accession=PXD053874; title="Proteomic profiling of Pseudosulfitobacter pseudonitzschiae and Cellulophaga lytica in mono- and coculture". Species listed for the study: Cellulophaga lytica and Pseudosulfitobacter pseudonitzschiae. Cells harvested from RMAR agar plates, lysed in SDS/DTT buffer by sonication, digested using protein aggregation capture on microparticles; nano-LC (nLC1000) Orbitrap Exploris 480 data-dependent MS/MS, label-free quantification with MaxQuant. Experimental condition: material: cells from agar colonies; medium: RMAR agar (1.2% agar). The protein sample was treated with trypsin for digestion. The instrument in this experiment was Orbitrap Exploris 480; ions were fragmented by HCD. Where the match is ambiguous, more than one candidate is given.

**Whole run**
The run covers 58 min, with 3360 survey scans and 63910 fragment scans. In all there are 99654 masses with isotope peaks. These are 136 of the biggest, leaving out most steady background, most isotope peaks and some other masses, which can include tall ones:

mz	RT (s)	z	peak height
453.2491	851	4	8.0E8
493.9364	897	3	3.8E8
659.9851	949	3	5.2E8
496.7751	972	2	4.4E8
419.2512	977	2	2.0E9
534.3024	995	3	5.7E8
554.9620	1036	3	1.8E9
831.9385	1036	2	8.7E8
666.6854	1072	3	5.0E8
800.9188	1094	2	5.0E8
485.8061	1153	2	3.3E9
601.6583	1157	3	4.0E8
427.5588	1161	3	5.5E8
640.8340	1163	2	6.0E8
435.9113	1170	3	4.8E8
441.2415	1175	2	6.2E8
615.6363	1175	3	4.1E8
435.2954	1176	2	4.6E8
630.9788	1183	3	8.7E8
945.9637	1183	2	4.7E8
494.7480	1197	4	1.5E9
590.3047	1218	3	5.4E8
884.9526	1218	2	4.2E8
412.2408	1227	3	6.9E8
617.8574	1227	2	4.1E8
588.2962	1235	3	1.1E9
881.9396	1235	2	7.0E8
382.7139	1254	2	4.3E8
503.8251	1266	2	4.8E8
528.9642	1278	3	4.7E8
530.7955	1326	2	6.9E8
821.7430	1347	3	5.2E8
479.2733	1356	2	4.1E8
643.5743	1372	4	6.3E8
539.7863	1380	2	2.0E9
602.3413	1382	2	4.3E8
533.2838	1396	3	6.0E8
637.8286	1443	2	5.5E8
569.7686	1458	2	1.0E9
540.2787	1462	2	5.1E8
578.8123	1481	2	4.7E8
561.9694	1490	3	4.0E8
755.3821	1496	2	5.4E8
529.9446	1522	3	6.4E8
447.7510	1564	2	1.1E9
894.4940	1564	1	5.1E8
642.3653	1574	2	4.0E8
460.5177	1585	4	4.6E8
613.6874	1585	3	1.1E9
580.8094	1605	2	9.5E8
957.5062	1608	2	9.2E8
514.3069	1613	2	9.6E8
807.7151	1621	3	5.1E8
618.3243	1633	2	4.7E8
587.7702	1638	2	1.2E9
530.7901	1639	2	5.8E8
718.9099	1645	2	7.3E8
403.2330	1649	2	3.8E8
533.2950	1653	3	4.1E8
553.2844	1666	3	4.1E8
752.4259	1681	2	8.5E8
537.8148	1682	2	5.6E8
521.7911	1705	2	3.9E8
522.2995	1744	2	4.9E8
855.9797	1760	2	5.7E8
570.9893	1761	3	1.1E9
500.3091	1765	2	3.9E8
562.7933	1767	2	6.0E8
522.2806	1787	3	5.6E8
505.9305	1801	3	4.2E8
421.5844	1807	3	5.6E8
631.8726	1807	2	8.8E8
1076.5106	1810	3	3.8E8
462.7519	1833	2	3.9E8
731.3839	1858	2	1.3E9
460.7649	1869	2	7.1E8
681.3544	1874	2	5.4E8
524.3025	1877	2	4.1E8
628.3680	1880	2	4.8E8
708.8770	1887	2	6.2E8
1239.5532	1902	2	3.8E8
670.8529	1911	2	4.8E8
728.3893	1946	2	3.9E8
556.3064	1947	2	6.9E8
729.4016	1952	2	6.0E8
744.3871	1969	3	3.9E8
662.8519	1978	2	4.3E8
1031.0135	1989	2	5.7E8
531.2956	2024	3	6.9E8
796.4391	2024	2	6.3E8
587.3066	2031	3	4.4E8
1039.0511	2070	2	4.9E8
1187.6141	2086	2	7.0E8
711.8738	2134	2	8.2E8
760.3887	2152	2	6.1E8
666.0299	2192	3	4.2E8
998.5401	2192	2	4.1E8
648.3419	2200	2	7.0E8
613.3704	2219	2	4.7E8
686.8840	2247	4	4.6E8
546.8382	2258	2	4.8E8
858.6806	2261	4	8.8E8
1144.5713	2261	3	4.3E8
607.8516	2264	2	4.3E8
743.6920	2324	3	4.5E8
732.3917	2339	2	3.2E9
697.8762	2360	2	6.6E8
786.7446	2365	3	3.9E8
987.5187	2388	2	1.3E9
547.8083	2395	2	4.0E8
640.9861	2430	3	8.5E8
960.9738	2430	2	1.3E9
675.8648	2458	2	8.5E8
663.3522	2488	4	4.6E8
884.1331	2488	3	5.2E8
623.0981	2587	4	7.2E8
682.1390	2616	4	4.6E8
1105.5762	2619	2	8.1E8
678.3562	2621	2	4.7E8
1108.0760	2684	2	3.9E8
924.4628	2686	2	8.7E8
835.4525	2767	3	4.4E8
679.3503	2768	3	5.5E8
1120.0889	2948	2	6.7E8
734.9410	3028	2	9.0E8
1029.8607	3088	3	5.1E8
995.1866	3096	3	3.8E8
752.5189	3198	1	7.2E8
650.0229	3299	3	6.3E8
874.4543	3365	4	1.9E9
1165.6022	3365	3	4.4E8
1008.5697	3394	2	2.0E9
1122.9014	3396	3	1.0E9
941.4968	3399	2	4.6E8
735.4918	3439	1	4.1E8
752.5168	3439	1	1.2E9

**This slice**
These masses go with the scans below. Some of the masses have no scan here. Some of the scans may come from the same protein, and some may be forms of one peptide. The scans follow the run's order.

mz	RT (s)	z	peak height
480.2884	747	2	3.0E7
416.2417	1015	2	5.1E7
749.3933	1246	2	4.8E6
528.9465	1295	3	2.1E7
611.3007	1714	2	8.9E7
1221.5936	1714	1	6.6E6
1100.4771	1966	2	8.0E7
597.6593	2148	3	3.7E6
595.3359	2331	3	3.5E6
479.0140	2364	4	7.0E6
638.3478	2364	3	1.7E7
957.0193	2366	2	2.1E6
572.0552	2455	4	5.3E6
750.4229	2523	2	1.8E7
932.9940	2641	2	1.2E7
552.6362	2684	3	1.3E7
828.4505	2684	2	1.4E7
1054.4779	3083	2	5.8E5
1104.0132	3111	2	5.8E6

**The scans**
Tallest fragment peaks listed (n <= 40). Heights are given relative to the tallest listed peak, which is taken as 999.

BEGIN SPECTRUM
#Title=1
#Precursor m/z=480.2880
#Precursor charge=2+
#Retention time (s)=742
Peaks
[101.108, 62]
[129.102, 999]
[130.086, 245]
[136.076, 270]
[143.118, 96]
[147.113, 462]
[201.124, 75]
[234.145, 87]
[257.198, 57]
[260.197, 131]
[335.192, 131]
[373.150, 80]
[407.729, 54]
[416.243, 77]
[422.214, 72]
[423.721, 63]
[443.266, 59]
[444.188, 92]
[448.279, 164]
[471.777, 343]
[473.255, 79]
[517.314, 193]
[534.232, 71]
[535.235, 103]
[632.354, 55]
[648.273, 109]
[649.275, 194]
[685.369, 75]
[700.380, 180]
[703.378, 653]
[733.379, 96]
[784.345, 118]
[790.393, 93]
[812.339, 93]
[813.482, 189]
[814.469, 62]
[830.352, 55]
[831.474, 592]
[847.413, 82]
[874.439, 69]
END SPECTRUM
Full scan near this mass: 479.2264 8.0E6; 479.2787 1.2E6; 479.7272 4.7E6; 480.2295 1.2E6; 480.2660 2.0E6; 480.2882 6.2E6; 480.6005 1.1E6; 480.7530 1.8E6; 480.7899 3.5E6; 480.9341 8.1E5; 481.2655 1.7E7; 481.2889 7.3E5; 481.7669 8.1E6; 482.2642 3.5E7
Sequences that fit:
1. KKADWALK [99%]
Fragment assignments: 147.113 y1+ | 260.197 y2+ | 517.314 y4+ | 703.378 y6+ | 831.474 y7+ | 416.243 y7++ | 257.198 b2+ | 443.266 b4+ | 700.380 b6+ | 129.102 y1-H2O+ | 130.086 y1-NH3+ | 685.369 y6-H2O+ | 407.729 y7-NH3++ | 101.108 a1+ | 471.777 prec-NH3++ | 373.150 int ADW | 444.188 int ADWA

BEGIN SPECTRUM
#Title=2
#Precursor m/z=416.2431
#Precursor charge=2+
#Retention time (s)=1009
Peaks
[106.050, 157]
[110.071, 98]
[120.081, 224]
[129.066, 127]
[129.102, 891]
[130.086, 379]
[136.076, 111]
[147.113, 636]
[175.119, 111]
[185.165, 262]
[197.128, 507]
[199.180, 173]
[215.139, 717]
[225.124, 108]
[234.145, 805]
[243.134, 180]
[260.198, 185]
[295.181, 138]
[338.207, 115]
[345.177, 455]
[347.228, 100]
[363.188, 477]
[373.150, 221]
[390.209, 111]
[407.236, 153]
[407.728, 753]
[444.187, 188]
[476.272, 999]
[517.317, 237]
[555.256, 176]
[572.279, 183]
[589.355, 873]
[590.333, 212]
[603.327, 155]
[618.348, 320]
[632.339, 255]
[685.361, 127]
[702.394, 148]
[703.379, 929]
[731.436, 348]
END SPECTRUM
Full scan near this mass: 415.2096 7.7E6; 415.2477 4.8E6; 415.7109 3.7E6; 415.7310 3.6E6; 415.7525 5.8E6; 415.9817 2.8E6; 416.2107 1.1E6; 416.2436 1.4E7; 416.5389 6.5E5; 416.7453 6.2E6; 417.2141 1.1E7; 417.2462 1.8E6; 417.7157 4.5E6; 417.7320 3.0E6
Relative to scan 1, the neutral mass is about 128.09 Da lighter. Shared peaks include that scan's y1+, y2+, y4+ and y6+. Moved by the same mass: scan 1's b6+ to 572.279 (b5+ here).
Sequences that fit:
1. KADWALK [90%]
2. EIIIESK [5%]
Fragment assignments under the best match: 147.113 y1+ | 260.198 y2+ | 517.317 y4+ | 632.339 y5+ | 703.379 y6+ | 572.279 b5+ | 685.361 b6+ | 129.102 y1-H2O+ | 130.086 y1-NH3+ | 555.256 b5-NH3+ | 407.236 prec-H2O++ | 407.728 prec-NH3++ | 373.150 int ADW | 444.187 int ADWA

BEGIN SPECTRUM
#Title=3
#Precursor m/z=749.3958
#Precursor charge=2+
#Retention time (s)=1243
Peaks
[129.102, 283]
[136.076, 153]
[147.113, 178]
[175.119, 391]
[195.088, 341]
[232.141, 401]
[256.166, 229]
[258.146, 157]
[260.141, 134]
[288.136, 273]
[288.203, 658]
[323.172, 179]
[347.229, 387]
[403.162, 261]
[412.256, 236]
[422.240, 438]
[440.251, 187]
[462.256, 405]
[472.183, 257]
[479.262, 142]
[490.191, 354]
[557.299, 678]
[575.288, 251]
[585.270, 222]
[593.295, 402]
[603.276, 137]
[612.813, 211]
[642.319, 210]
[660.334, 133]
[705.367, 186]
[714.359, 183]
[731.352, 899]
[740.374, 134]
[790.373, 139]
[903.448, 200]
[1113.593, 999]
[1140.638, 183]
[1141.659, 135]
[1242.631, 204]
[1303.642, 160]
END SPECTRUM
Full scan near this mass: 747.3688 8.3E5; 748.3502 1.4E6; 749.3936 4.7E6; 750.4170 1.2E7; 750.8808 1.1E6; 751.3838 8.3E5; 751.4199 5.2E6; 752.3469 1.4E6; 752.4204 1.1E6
Sequences that fit:
1. AAIEPILEKNEDR [60%]
2. something else [40%]
Fragment assignments: 175.119 y1+ | 790.373 y6+ | 903.448 y7+ | 1113.593 y9+ | 557.299 y9++ | 1242.631 y10+ | 256.166 b3+ | 612.813 y10-H2O++ | 705.367 y12-NH3++

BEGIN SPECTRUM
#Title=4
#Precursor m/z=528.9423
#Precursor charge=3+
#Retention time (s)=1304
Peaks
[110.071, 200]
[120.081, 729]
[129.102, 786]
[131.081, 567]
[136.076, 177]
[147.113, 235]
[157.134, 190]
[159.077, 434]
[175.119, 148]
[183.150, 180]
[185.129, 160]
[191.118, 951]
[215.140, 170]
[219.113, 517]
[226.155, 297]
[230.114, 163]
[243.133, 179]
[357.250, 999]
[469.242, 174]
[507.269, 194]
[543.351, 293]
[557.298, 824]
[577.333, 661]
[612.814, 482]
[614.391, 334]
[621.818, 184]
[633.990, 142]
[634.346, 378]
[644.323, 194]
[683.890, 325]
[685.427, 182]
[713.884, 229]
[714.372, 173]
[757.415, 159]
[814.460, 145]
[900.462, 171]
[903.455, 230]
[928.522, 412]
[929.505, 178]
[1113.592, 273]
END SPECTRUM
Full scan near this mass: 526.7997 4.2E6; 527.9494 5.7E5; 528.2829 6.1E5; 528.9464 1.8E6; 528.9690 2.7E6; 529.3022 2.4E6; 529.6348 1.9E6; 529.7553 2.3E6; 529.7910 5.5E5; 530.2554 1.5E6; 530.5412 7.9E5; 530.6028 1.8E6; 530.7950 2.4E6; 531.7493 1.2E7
Sequences that fit:
1. SAAIEPILEKNEDR [70%]
2. something else [30%]
Fragment assignments: 175.119 y1+ | 903.455 y7+ | 1113.592 y9+ | 557.298 y9++ | 621.818 y10++ | 713.884 y12++ | 159.077 b2+ | 230.114 b3+ | 612.814 y10-H2O++ | 131.081 a2+

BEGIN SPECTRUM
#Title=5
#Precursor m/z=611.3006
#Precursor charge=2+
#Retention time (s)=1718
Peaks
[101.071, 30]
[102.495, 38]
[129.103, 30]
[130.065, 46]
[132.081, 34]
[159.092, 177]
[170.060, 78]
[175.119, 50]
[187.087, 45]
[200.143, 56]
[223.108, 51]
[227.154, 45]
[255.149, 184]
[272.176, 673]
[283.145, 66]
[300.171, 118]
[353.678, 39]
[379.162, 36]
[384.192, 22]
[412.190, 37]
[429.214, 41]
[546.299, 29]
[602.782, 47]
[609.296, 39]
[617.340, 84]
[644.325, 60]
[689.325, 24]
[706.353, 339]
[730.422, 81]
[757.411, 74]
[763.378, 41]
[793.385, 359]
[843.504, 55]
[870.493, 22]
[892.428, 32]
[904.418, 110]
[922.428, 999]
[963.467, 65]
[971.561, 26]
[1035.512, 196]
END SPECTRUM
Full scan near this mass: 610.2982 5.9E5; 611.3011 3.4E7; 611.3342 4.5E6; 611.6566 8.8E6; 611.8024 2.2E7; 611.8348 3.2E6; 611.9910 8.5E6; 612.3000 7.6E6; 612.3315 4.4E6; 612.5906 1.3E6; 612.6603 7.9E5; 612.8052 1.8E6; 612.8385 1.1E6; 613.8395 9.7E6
Sequences that fit:
1. WIESPSFAER [99%]
Fragment assignments: 175.119 y1+ | 609.296 y5+ | 706.353 y6+ | 353.678 y6++ | 793.385 y7+ | 922.428 y8+ | 1035.512 y9+ | 300.171 b2+ | 429.214 b3+ | 689.325 y6-NH3+ | 904.418 y8-H2O+ | 272.176 a2+ | 602.782 prec-NH3++ | 159.092 immonium W
Another precursor seems to contribute: KGELSEILAETEKEEK [z=3] - 644.325 b6+ | 757.411 b7+ | 870.493 b8+ | 892.428 y7+ | 963.467 y8+

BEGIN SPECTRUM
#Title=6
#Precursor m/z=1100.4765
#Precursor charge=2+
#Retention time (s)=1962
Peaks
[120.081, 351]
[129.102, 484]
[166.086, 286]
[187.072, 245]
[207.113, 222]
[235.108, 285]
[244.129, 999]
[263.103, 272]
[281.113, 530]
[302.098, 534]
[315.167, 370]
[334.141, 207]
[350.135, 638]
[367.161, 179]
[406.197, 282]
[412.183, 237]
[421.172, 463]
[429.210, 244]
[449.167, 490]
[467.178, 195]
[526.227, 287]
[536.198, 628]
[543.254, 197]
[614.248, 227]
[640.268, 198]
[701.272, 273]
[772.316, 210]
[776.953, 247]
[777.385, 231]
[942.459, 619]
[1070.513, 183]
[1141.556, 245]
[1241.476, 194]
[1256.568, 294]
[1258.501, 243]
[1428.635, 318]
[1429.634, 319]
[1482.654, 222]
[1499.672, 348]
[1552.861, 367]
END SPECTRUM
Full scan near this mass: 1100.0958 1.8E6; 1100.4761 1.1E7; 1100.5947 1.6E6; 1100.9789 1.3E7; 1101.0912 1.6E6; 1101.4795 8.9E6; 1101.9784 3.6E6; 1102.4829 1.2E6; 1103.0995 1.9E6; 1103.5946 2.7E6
Sequences that fit:
1. SGVANNNDGDDAQKISFDADF [99%]
Fragment assignments: 166.086 y1+ | 281.113 y2+ | 467.178 y4+ | 614.248 y5+ | 701.272 y6+ | 942.459 y8+ | 1070.513 y9+ | 1141.556 y10+ | 1256.568 y11+ | 1428.635 y13+ | 244.129 b3+ | 315.167 b4+ | 429.210 b5+ | 543.254 b6+ | 772.316 b8+ | 1258.501 b13+ | 1499.672 b15+ | 263.103 y2-H2O+ | 334.141 y3-H2O+ | 449.167 y4-H2O+ | 412.183 b5-NH3+ | 526.227 b6-NH3+ | 640.268 b7-NH3+ | 1241.476 b13-NH3+ | 1482.654 b15-NH3+ | 187.072 int DA | 207.113 int SF-CO | 235.108 int SF | 302.098 int DDA | 350.135 int SFD | 421.172 int SFDA | 120.081 immonium F | 1429.634 y13+ iso1

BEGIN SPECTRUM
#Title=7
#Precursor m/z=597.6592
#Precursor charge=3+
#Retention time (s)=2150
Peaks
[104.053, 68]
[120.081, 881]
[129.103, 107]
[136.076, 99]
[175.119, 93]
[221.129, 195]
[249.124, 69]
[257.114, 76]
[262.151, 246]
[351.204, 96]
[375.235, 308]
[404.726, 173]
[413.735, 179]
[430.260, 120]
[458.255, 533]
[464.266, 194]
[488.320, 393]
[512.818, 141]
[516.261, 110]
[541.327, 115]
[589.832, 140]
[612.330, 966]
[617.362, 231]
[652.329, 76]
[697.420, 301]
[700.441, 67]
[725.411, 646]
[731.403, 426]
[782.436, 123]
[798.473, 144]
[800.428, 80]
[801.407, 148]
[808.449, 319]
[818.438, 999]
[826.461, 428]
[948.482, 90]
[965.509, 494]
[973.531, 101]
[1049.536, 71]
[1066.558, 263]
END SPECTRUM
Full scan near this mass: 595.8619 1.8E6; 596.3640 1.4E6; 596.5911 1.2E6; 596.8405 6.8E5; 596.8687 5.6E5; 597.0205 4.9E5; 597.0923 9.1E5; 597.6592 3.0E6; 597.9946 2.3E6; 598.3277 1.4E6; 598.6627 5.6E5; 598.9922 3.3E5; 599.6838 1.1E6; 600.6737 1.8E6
Sequences that fit:
1. RGLMPGLTFSNELISR [99%]
Fragment assignments: 175.119 y1+ | 262.151 y2+ | 375.235 y3+ | 488.320 y4+ | 617.362 y5+ | 731.403 y6+ | 818.438 y7+ | 965.509 y8+ | 1066.558 y9+ | 458.255 b4+ | 612.330 b6+ | 725.411 b7+ | 826.461 b8+ | 413.735 b8++ | 973.531 b9+ | 652.329 b12++ | 800.428 y7-H2O+ | 801.407 y7-NH3+ | 948.482 y8-NH3+ | 1049.536 y9-NH3+ | 808.449 b8-H2O+ | 404.726 b8-H2O++ | 430.260 a4+ | 697.420 a7+ | 221.129 int TF-CO | 249.124 int TF | 104.053 immonium M | 120.081 immonium F

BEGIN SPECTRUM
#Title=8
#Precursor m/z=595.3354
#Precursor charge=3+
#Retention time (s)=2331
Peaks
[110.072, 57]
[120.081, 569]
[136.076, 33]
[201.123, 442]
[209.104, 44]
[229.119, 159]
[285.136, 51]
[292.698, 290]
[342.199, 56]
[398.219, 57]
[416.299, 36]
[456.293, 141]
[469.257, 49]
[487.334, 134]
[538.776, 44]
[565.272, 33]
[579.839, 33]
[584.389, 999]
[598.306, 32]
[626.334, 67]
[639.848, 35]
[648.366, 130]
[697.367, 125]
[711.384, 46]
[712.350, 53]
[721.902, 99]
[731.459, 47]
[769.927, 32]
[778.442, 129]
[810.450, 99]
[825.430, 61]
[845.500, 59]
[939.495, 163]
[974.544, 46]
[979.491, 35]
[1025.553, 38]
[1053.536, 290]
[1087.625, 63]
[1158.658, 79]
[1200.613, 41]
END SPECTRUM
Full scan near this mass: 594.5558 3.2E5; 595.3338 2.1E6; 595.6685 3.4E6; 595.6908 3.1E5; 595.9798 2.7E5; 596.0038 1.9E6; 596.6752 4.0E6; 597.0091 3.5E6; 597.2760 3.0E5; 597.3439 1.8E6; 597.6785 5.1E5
Sequences that fit:
1. DILFHALENFPAIRK [99%]
Fragment assignments: 416.299 y3+ | 487.334 y4+ | 584.389 y5+ | 292.698 y5++ | 731.459 y6+ | 845.500 y7+ | 974.544 y8+ | 1087.625 y9+ | 1158.658 y10+ | 579.839 y10++ | 648.366 y11++ | 721.902 y12++ | 778.442 y13++ | 229.119 b2+ | 342.199 b3+ | 626.334 b5+ | 697.367 b6+ | 810.450 b7+ | 939.495 b8+ | 1053.536 b9+ | 1200.613 b10+ | 639.848 y11-NH3++ | 769.927 y13-NH3++ | 201.123 a2+ | 209.104 int HA | 285.136 int FH | 398.219 int LFH | 469.257 int LFHA | 110.072 immonium H | 120.081 immonium F

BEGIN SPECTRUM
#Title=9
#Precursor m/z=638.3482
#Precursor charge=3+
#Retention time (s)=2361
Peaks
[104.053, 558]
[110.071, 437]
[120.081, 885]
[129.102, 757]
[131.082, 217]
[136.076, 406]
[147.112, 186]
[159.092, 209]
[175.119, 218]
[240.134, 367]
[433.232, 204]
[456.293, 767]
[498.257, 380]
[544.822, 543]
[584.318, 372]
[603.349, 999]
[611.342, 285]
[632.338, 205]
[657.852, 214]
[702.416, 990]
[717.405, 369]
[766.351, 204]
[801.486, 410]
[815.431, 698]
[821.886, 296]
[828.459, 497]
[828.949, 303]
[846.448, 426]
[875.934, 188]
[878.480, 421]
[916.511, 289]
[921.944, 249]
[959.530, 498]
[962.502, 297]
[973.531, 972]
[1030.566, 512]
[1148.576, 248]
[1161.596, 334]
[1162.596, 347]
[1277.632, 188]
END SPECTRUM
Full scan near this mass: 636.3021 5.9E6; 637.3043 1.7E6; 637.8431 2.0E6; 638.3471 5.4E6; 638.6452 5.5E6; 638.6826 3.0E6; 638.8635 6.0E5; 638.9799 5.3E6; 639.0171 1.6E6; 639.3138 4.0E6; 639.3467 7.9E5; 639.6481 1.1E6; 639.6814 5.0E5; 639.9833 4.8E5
Sequences that fit:
1. EKDILFHALENFPAIR [99%]
Fragment assignments: 175.119 y1+ | 456.293 y4+ | 717.405 y6+ | 846.448 y7+ | 959.530 y8+ | 1030.566 y9+ | 584.318 y10++ | 657.852 y11++ | 240.134 b2-H2O+ | 433.232 b7-H2O++ | 632.338 prec-H2O+++ | 110.071 immonium H | 120.081 immonium F
Another precursor seems to contribute: ASINNHEWFGFLSTYK [z=3] - 147.112 y1+ | 498.257 y4+ | 611.342 y5+ | 766.351 b7+ | 815.431 y7+ | 962.502 y8+ | 1148.576 y9+

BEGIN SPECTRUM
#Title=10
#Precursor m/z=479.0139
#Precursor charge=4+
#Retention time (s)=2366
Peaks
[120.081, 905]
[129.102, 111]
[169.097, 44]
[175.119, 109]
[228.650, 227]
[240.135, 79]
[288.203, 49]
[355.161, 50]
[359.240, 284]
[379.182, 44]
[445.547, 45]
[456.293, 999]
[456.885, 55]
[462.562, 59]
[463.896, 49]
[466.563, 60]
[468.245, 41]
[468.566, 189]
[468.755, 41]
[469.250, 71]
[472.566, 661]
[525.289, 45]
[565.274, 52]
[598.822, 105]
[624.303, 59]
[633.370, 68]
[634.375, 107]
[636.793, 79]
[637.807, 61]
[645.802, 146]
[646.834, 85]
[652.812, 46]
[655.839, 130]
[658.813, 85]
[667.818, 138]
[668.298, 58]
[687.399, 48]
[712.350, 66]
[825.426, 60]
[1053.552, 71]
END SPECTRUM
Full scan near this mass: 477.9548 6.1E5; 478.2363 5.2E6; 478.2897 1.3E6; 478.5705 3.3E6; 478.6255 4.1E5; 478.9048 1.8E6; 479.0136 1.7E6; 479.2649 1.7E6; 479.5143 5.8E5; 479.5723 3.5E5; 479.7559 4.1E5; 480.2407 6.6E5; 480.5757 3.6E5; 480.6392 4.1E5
Sequences that fit:
1. EKDILFHALENFPAIR [90%]
Fragment assignments: 175.119 y1+ | 288.203 y2+ | 359.240 y3+ | 456.293 y4+ | 228.650 y4++ | 598.822 b10++ | 655.839 b11++ | 240.135 b2-H2O+ | 355.161 b3-H2O+ | 468.245 b4-H2O+ | 468.755 b8-H2O++ | 525.289 b9-H2O++ | 646.834 b11-H2O++ | 169.097 int PA | 120.081 immonium F

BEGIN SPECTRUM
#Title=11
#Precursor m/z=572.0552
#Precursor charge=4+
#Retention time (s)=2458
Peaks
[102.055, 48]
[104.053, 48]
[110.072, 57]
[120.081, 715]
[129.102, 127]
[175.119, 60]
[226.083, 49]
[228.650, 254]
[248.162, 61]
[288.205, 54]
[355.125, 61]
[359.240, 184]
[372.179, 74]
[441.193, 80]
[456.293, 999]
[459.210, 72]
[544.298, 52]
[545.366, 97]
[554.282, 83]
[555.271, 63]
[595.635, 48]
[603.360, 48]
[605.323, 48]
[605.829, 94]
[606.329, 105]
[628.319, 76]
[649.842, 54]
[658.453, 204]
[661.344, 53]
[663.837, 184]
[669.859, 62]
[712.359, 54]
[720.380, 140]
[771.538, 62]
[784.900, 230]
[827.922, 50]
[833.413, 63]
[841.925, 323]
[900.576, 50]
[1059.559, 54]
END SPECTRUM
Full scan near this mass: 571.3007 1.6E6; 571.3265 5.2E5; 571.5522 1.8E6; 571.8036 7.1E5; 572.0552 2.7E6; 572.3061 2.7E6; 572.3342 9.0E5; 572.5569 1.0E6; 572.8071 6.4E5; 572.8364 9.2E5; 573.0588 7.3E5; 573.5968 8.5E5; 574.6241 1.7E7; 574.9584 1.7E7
Against scan 10, the neutral mass is about 372.17 Da heavier. Recurring here: scan 10's y1+, y2+, y3+, y4+ and y4++. Moved by the same mass, divided by the ion's charge: that scan's b10++ to 784.900 (b13++ here), b11++ to 841.925 (b14++ here).
Sequences that fit:
1. DEKEKDILFHALENFPAIR [99%]
Fragment assignments: 175.119 y1+ | 288.205 y2+ | 359.240 y3+ | 456.293 y4+ | 228.650 y4++ | 603.360 y5+ | 628.319 b10++ | 663.837 b11++ | 720.380 b12++ | 784.900 b13++ | 841.925 b14++ | 833.413 b14-NH3++ | 102.055 immonium E | 110.072 immonium H | 120.081 immonium F

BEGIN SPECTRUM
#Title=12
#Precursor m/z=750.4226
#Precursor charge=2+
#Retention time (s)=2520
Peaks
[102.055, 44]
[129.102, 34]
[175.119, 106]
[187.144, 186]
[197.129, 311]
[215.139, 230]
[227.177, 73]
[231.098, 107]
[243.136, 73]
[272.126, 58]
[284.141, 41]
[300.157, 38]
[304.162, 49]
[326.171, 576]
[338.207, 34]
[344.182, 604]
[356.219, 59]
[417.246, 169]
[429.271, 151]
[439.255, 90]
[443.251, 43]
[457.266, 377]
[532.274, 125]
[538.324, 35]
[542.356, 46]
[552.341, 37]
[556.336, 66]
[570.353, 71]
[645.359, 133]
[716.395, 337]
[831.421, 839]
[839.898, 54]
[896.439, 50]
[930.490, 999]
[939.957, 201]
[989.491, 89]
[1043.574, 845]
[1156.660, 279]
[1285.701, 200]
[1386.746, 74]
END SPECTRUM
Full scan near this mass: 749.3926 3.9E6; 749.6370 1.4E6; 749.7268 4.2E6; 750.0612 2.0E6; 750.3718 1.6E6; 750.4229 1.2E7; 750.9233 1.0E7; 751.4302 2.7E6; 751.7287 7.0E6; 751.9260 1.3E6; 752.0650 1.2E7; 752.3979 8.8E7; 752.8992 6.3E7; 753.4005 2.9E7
Sequences that fit:
1. ITEILVDALDIER [99%]
Fragment assignments: 175.119 y1+ | 304.162 y2+ | 417.246 y3+ | 532.274 y4+ | 645.359 y5+ | 716.395 y6+ | 831.421 y7+ | 930.490 y8+ | 1043.574 y9+ | 1156.660 y10+ | 1285.701 y11+ | 1386.746 y12+ | 215.139 b2+ | 344.182 b3+ | 457.266 b4+ | 570.353 b5+ | 197.129 b2-H2O+ | 326.171 b3-H2O+ | 439.255 b4-H2O+ | 552.341 b5-H2O+ | 187.144 a2+ | 429.271 a4+ | 542.356 a5+ | 227.177 int IL | 231.098 int TE | 243.136 int EI | 300.157 int DAL | 338.207 int EIL-H2O | 356.219 int EIL | 102.055 immonium E

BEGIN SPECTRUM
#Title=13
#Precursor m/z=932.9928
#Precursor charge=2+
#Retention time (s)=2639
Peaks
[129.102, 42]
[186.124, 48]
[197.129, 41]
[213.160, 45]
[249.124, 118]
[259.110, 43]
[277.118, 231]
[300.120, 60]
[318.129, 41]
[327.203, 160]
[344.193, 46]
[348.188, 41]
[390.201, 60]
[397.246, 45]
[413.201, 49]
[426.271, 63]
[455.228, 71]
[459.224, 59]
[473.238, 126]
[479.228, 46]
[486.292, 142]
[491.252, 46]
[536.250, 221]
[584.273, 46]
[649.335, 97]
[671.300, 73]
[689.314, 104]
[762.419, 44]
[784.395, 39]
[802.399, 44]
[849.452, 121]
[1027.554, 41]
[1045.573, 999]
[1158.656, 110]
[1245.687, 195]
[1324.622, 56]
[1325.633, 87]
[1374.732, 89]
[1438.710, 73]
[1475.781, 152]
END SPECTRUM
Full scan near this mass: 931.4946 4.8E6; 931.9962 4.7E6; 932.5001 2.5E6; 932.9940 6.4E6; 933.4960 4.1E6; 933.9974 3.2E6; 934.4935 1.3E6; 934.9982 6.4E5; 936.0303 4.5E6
Sequences that fit:
1. EFITESLPVSLIGMNSK [99%]
Fragment assignments: 348.188 y3+ | 479.228 y4+ | 536.250 y5+ | 649.335 y6+ | 762.419 y7+ | 849.452 y8+ | 1045.573 y10+ | 1158.656 y11+ | 1245.687 y12+ | 1374.732 y13+ | 1475.781 y14+ | 277.118 b2+ | 390.201 b3+ | 491.252 b4+ | 129.102 y1-H2O+ | 1027.554 y10-H2O+ | 259.110 b2-H2O+ | 473.238 b4-H2O+ | 689.314 b6-H2O+ | 802.399 b7-H2O+ | 249.124 a2+ | 197.129 int PV | 300.120 int TES-H2O | 318.129 int TES | 397.246 int SLPV

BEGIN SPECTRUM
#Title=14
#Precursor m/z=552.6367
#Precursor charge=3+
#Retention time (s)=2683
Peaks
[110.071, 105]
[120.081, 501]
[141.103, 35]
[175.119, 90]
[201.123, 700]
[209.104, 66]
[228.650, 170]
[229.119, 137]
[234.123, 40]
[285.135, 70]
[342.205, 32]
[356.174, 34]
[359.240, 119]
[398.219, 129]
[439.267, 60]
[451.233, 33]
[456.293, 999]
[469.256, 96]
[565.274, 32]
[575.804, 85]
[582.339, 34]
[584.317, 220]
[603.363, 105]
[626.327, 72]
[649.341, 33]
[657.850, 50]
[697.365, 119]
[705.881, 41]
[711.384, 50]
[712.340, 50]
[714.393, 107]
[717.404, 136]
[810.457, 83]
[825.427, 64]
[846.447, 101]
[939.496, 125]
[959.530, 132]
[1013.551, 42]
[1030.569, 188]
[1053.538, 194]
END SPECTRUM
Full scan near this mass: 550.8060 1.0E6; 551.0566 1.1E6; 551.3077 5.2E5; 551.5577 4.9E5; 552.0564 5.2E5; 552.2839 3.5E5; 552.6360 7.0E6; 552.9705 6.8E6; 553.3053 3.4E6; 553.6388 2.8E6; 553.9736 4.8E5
Compared with scan 8, the neutral mass is about 128.10 Da lighter. Recurring here: scan 8's b2+, b3+, b5+, b6+, b7+, b8+ and b9+. Shifted by that mass, divided by the ion's charge: scan 8's y4+ to 359.240 (y3+ here), y5+ to 456.293 (y4+ here), y5++ to 228.650 (y4++ here), y6+ to 603.363 (y5+ here), y7+ to 717.404 (y6+ here).
Sequences that fit:
1. DILFHALENFPAIR [99%]
Fragment assignments: 175.119 y1+ | 359.240 y3+ | 456.293 y4+ | 228.650 y4++ | 603.363 y5+ | 717.404 y6+ | 846.447 y7+ | 959.530 y8+ | 1030.569 y9+ | 584.317 y10++ | 657.850 y11++ | 714.393 y12++ | 229.119 b2+ | 342.205 b3+ | 626.327 b5+ | 697.365 b6+ | 810.457 b7+ | 939.496 b8+ | 1053.538 b9+ | 439.267 y4-NH3+ | 1013.551 y9-NH3+ | 575.804 y10-NH3++ | 705.881 y12-NH3++ | 201.123 a2+ | 209.104 int HA | 285.135 int FH | 356.174 int FHA | 398.219 int LFH | 451.233 int HALE | 469.256 int LFHA | 110.071 immonium H | 120.081 immonium F

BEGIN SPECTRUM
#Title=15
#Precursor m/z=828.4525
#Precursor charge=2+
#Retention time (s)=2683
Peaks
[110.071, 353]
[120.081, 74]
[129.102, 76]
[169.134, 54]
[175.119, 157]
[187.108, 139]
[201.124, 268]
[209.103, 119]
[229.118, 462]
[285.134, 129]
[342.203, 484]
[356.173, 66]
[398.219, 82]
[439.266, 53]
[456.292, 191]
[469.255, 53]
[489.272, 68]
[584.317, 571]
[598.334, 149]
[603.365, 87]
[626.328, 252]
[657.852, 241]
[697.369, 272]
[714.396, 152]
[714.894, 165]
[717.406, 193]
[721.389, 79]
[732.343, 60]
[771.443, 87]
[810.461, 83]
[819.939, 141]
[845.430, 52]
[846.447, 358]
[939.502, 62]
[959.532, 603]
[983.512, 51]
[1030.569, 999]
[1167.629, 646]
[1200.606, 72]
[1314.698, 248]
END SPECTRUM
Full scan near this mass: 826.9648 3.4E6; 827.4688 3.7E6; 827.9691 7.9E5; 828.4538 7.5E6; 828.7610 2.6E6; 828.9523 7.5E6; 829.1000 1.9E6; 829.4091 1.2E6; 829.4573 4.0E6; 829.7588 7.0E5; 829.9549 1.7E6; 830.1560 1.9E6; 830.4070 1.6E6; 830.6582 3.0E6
The same neutral mass as scan 14, in a different charge state and at about the same time. Shared peaks include that scan's y5+, y6+, y7+, y8+, y9+, y10++, y11++ and y12++.
Sequences that fit:
1. DILFHALENFPAIR [99%]
Fragment assignments: 175.119 y1+ | 456.292 y4+ | 603.365 y5+ | 717.406 y6+ | 846.447 y7+ | 959.532 y8+ | 1030.569 y9+ | 1167.629 y10+ | 584.317 y10++ | 1314.698 y11+ | 657.852 y11++ | 714.396 y12++ | 229.118 b2+ | 342.203 b3+ | 489.272 b4+ | 626.328 b5+ | 697.369 b6+ | 939.502 b8+ | 1200.606 b10+ | 439.266 y4-NH3+ | 201.124 a2+ | 598.334 a5+ | 819.939 prec-NH3++ | 209.103 int HA | 285.134 int FH | 356.173 int FHA | 398.219 int LFH | 469.255 int LFHA | 110.071 immonium H | 120.081 immonium F | 714.894 y12++ iso1

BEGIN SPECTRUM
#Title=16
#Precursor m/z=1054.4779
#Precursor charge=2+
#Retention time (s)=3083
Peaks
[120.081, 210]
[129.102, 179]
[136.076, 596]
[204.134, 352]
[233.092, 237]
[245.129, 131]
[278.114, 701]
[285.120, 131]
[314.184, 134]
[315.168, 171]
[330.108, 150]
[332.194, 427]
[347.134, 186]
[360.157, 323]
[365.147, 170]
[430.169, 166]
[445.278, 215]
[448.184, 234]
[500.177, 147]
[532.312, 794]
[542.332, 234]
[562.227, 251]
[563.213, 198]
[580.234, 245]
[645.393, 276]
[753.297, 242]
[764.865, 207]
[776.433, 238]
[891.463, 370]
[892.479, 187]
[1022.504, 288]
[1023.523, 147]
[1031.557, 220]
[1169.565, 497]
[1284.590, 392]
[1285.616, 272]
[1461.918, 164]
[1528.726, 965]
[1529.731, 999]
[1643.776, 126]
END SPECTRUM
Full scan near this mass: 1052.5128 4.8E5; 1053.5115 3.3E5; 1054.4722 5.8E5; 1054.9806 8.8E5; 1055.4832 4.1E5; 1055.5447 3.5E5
Sequences that fit:
1. YNSTNPFDFMDMISLQGK [99%]
Fragment assignments: 204.134 y2+ | 332.194 y3+ | 445.278 y4+ | 532.312 y5+ | 645.393 y6+ | 776.433 y7+ | 891.463 y8+ | 1022.504 y9+ | 1169.565 y10+ | 1284.590 y11+ | 1528.726 y13+ | 764.865 y13++ | 278.114 b2+ | 365.147 b3+ | 580.234 b5+ | 129.102 y1-H2O+ | 314.184 y3-H2O+ | 315.168 y3-NH3+ | 347.134 b3-H2O+ | 448.184 b4-H2O+ | 562.227 b5-H2O+ | 563.213 b5-NH3+ | 245.129 int PF | 360.157 int PFD | 753.297 int PFDFMD | 120.081 immonium F | 136.076 immonium Y | 1529.731 y13+ iso1

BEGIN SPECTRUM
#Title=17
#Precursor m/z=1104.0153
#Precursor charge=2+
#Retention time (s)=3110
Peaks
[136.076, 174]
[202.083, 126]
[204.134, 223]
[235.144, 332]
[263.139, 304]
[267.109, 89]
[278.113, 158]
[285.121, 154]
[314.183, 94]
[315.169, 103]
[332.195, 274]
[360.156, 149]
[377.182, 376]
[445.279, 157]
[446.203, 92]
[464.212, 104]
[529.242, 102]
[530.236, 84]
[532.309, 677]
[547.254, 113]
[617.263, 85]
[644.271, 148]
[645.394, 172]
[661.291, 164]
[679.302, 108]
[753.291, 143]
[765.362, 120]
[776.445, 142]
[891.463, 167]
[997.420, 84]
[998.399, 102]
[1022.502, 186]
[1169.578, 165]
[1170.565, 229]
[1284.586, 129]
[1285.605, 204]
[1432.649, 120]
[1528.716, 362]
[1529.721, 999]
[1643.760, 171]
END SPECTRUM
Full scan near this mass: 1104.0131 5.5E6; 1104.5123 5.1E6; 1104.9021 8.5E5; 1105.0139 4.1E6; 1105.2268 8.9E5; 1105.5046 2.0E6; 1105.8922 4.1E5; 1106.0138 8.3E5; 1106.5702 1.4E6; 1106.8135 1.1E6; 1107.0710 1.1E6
Relative to scan 16, this peptide measures about 99.07 Da heavier. Recurring here: scan 16's y5+, y6+, y7+, y8+, y9+, y10+, y11+ and y13+. Shifted by that mass: that scan's b2+ to 377.182 (b3+ here), b3+ to 464.212 (b4+ here), b5+ to 679.302 (b6+ here).
Sequences that fit:
1. VYNSTNPFDFMDMISLQGK [99%]
Fragment assignments: 204.134 y2+ | 332.195 y3+ | 445.279 y4+ | 532.309 y5+ | 645.394 y6+ | 776.445 y7+ | 891.463 y8+ | 1022.502 y9+ | 1169.578 y10+ | 1284.586 y11+ | 1528.716 y13+ | 263.139 b2+ | 377.182 b3+ | 464.212 b4+ | 679.302 b6+ | 314.183 y3-H2O+ | 315.169 y3-NH3+ | 360.156 b3-NH3+ | 446.203 b4-H2O+ | 547.254 b5-H2O+ | 661.291 b6-H2O+ | 235.144 a2+ | 202.083 int NS | 278.113 int YN | 753.291 int PFDFMD | 136.076 immonium Y

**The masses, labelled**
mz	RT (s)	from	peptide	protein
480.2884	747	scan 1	KKADWALK	ribonucleoside-diphosphate reductase (F0RAT9)
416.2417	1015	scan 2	KADWALK	ribonucleoside-diphosphate reductase (F0RAT9)
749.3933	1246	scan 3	AAIEPILEKNEDR (uncertain)	ribonucleoside-diphosphate reductase (F0RAT9), if the peptide is right
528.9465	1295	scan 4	SAAIEPILEKNEDR (uncertain)	ribonucleoside-diphosphate reductase (F0RAT9), if the peptide is right
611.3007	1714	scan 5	WIESPSFAER	ribonucleoside-diphosphate reductase (F0RAT9)
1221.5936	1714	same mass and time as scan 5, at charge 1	WIESPSFAER	ribonucleoside-diphosphate reductase (F0RAT9)
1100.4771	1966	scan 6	SGVANNNDGDDAQKISFDADF	ribonucleoside-diphosphate reductase (F0RAT9)
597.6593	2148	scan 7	RGLMPGLTFSNELISR	ribonucleoside-diphosphate reductase (F0RAT9)
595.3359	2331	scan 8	DILFHALENFPAIRK	ribonucleoside-diphosphate reductase (F0RAT9)
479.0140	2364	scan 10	EKDILFHALENFPAIR	ribonucleoside-diphosphate reductase (F0RAT9)
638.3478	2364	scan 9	EKDILFHALENFPAIR	ribonucleoside-diphosphate reductase (F0RAT9)
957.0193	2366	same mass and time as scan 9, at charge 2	EKDILFHALENFPAIR	ribonucleoside-diphosphate reductase (F0RAT9)
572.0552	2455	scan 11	DEKEKDILFHALENFPAIR	ribonucleoside-diphosphate reductase (F0RAT9)
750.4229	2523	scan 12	ITEILVDALDIER	ribonucleoside-diphosphate reductase (F0RAT9)
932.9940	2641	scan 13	EFITESLPVSLIGMNSK	ribonucleoside-diphosphate reductase (F0RAT9)
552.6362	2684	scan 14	DILFHALENFPAIR	ribonucleoside-diphosphate reductase (F0RAT9)
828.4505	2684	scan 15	DILFHALENFPAIR	ribonucleoside-diphosphate reductase (F0RAT9)
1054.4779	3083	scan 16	YNSTNPFDFMDMISLQGK	ribonucleoside-diphosphate reductase (F0RAT9)
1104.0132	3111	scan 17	VYNSTNPFDFMDMISLQGK	ribonucleoside-diphosphate reductase (F0RAT9)

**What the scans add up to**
- Scans 1, 2, 5, 6, 7, 8, 9, 10, 11, 12, 13, 14, 15, 16 and 17: 13 peptides of ribonucleoside-diphosphate reductase (Celly_1671, F0RAT9). These scans cover residues 123-159, 184-199, 225-254, 276-294 and 308-328 of its 328 residues. Scans 3 and 4 may belong here too.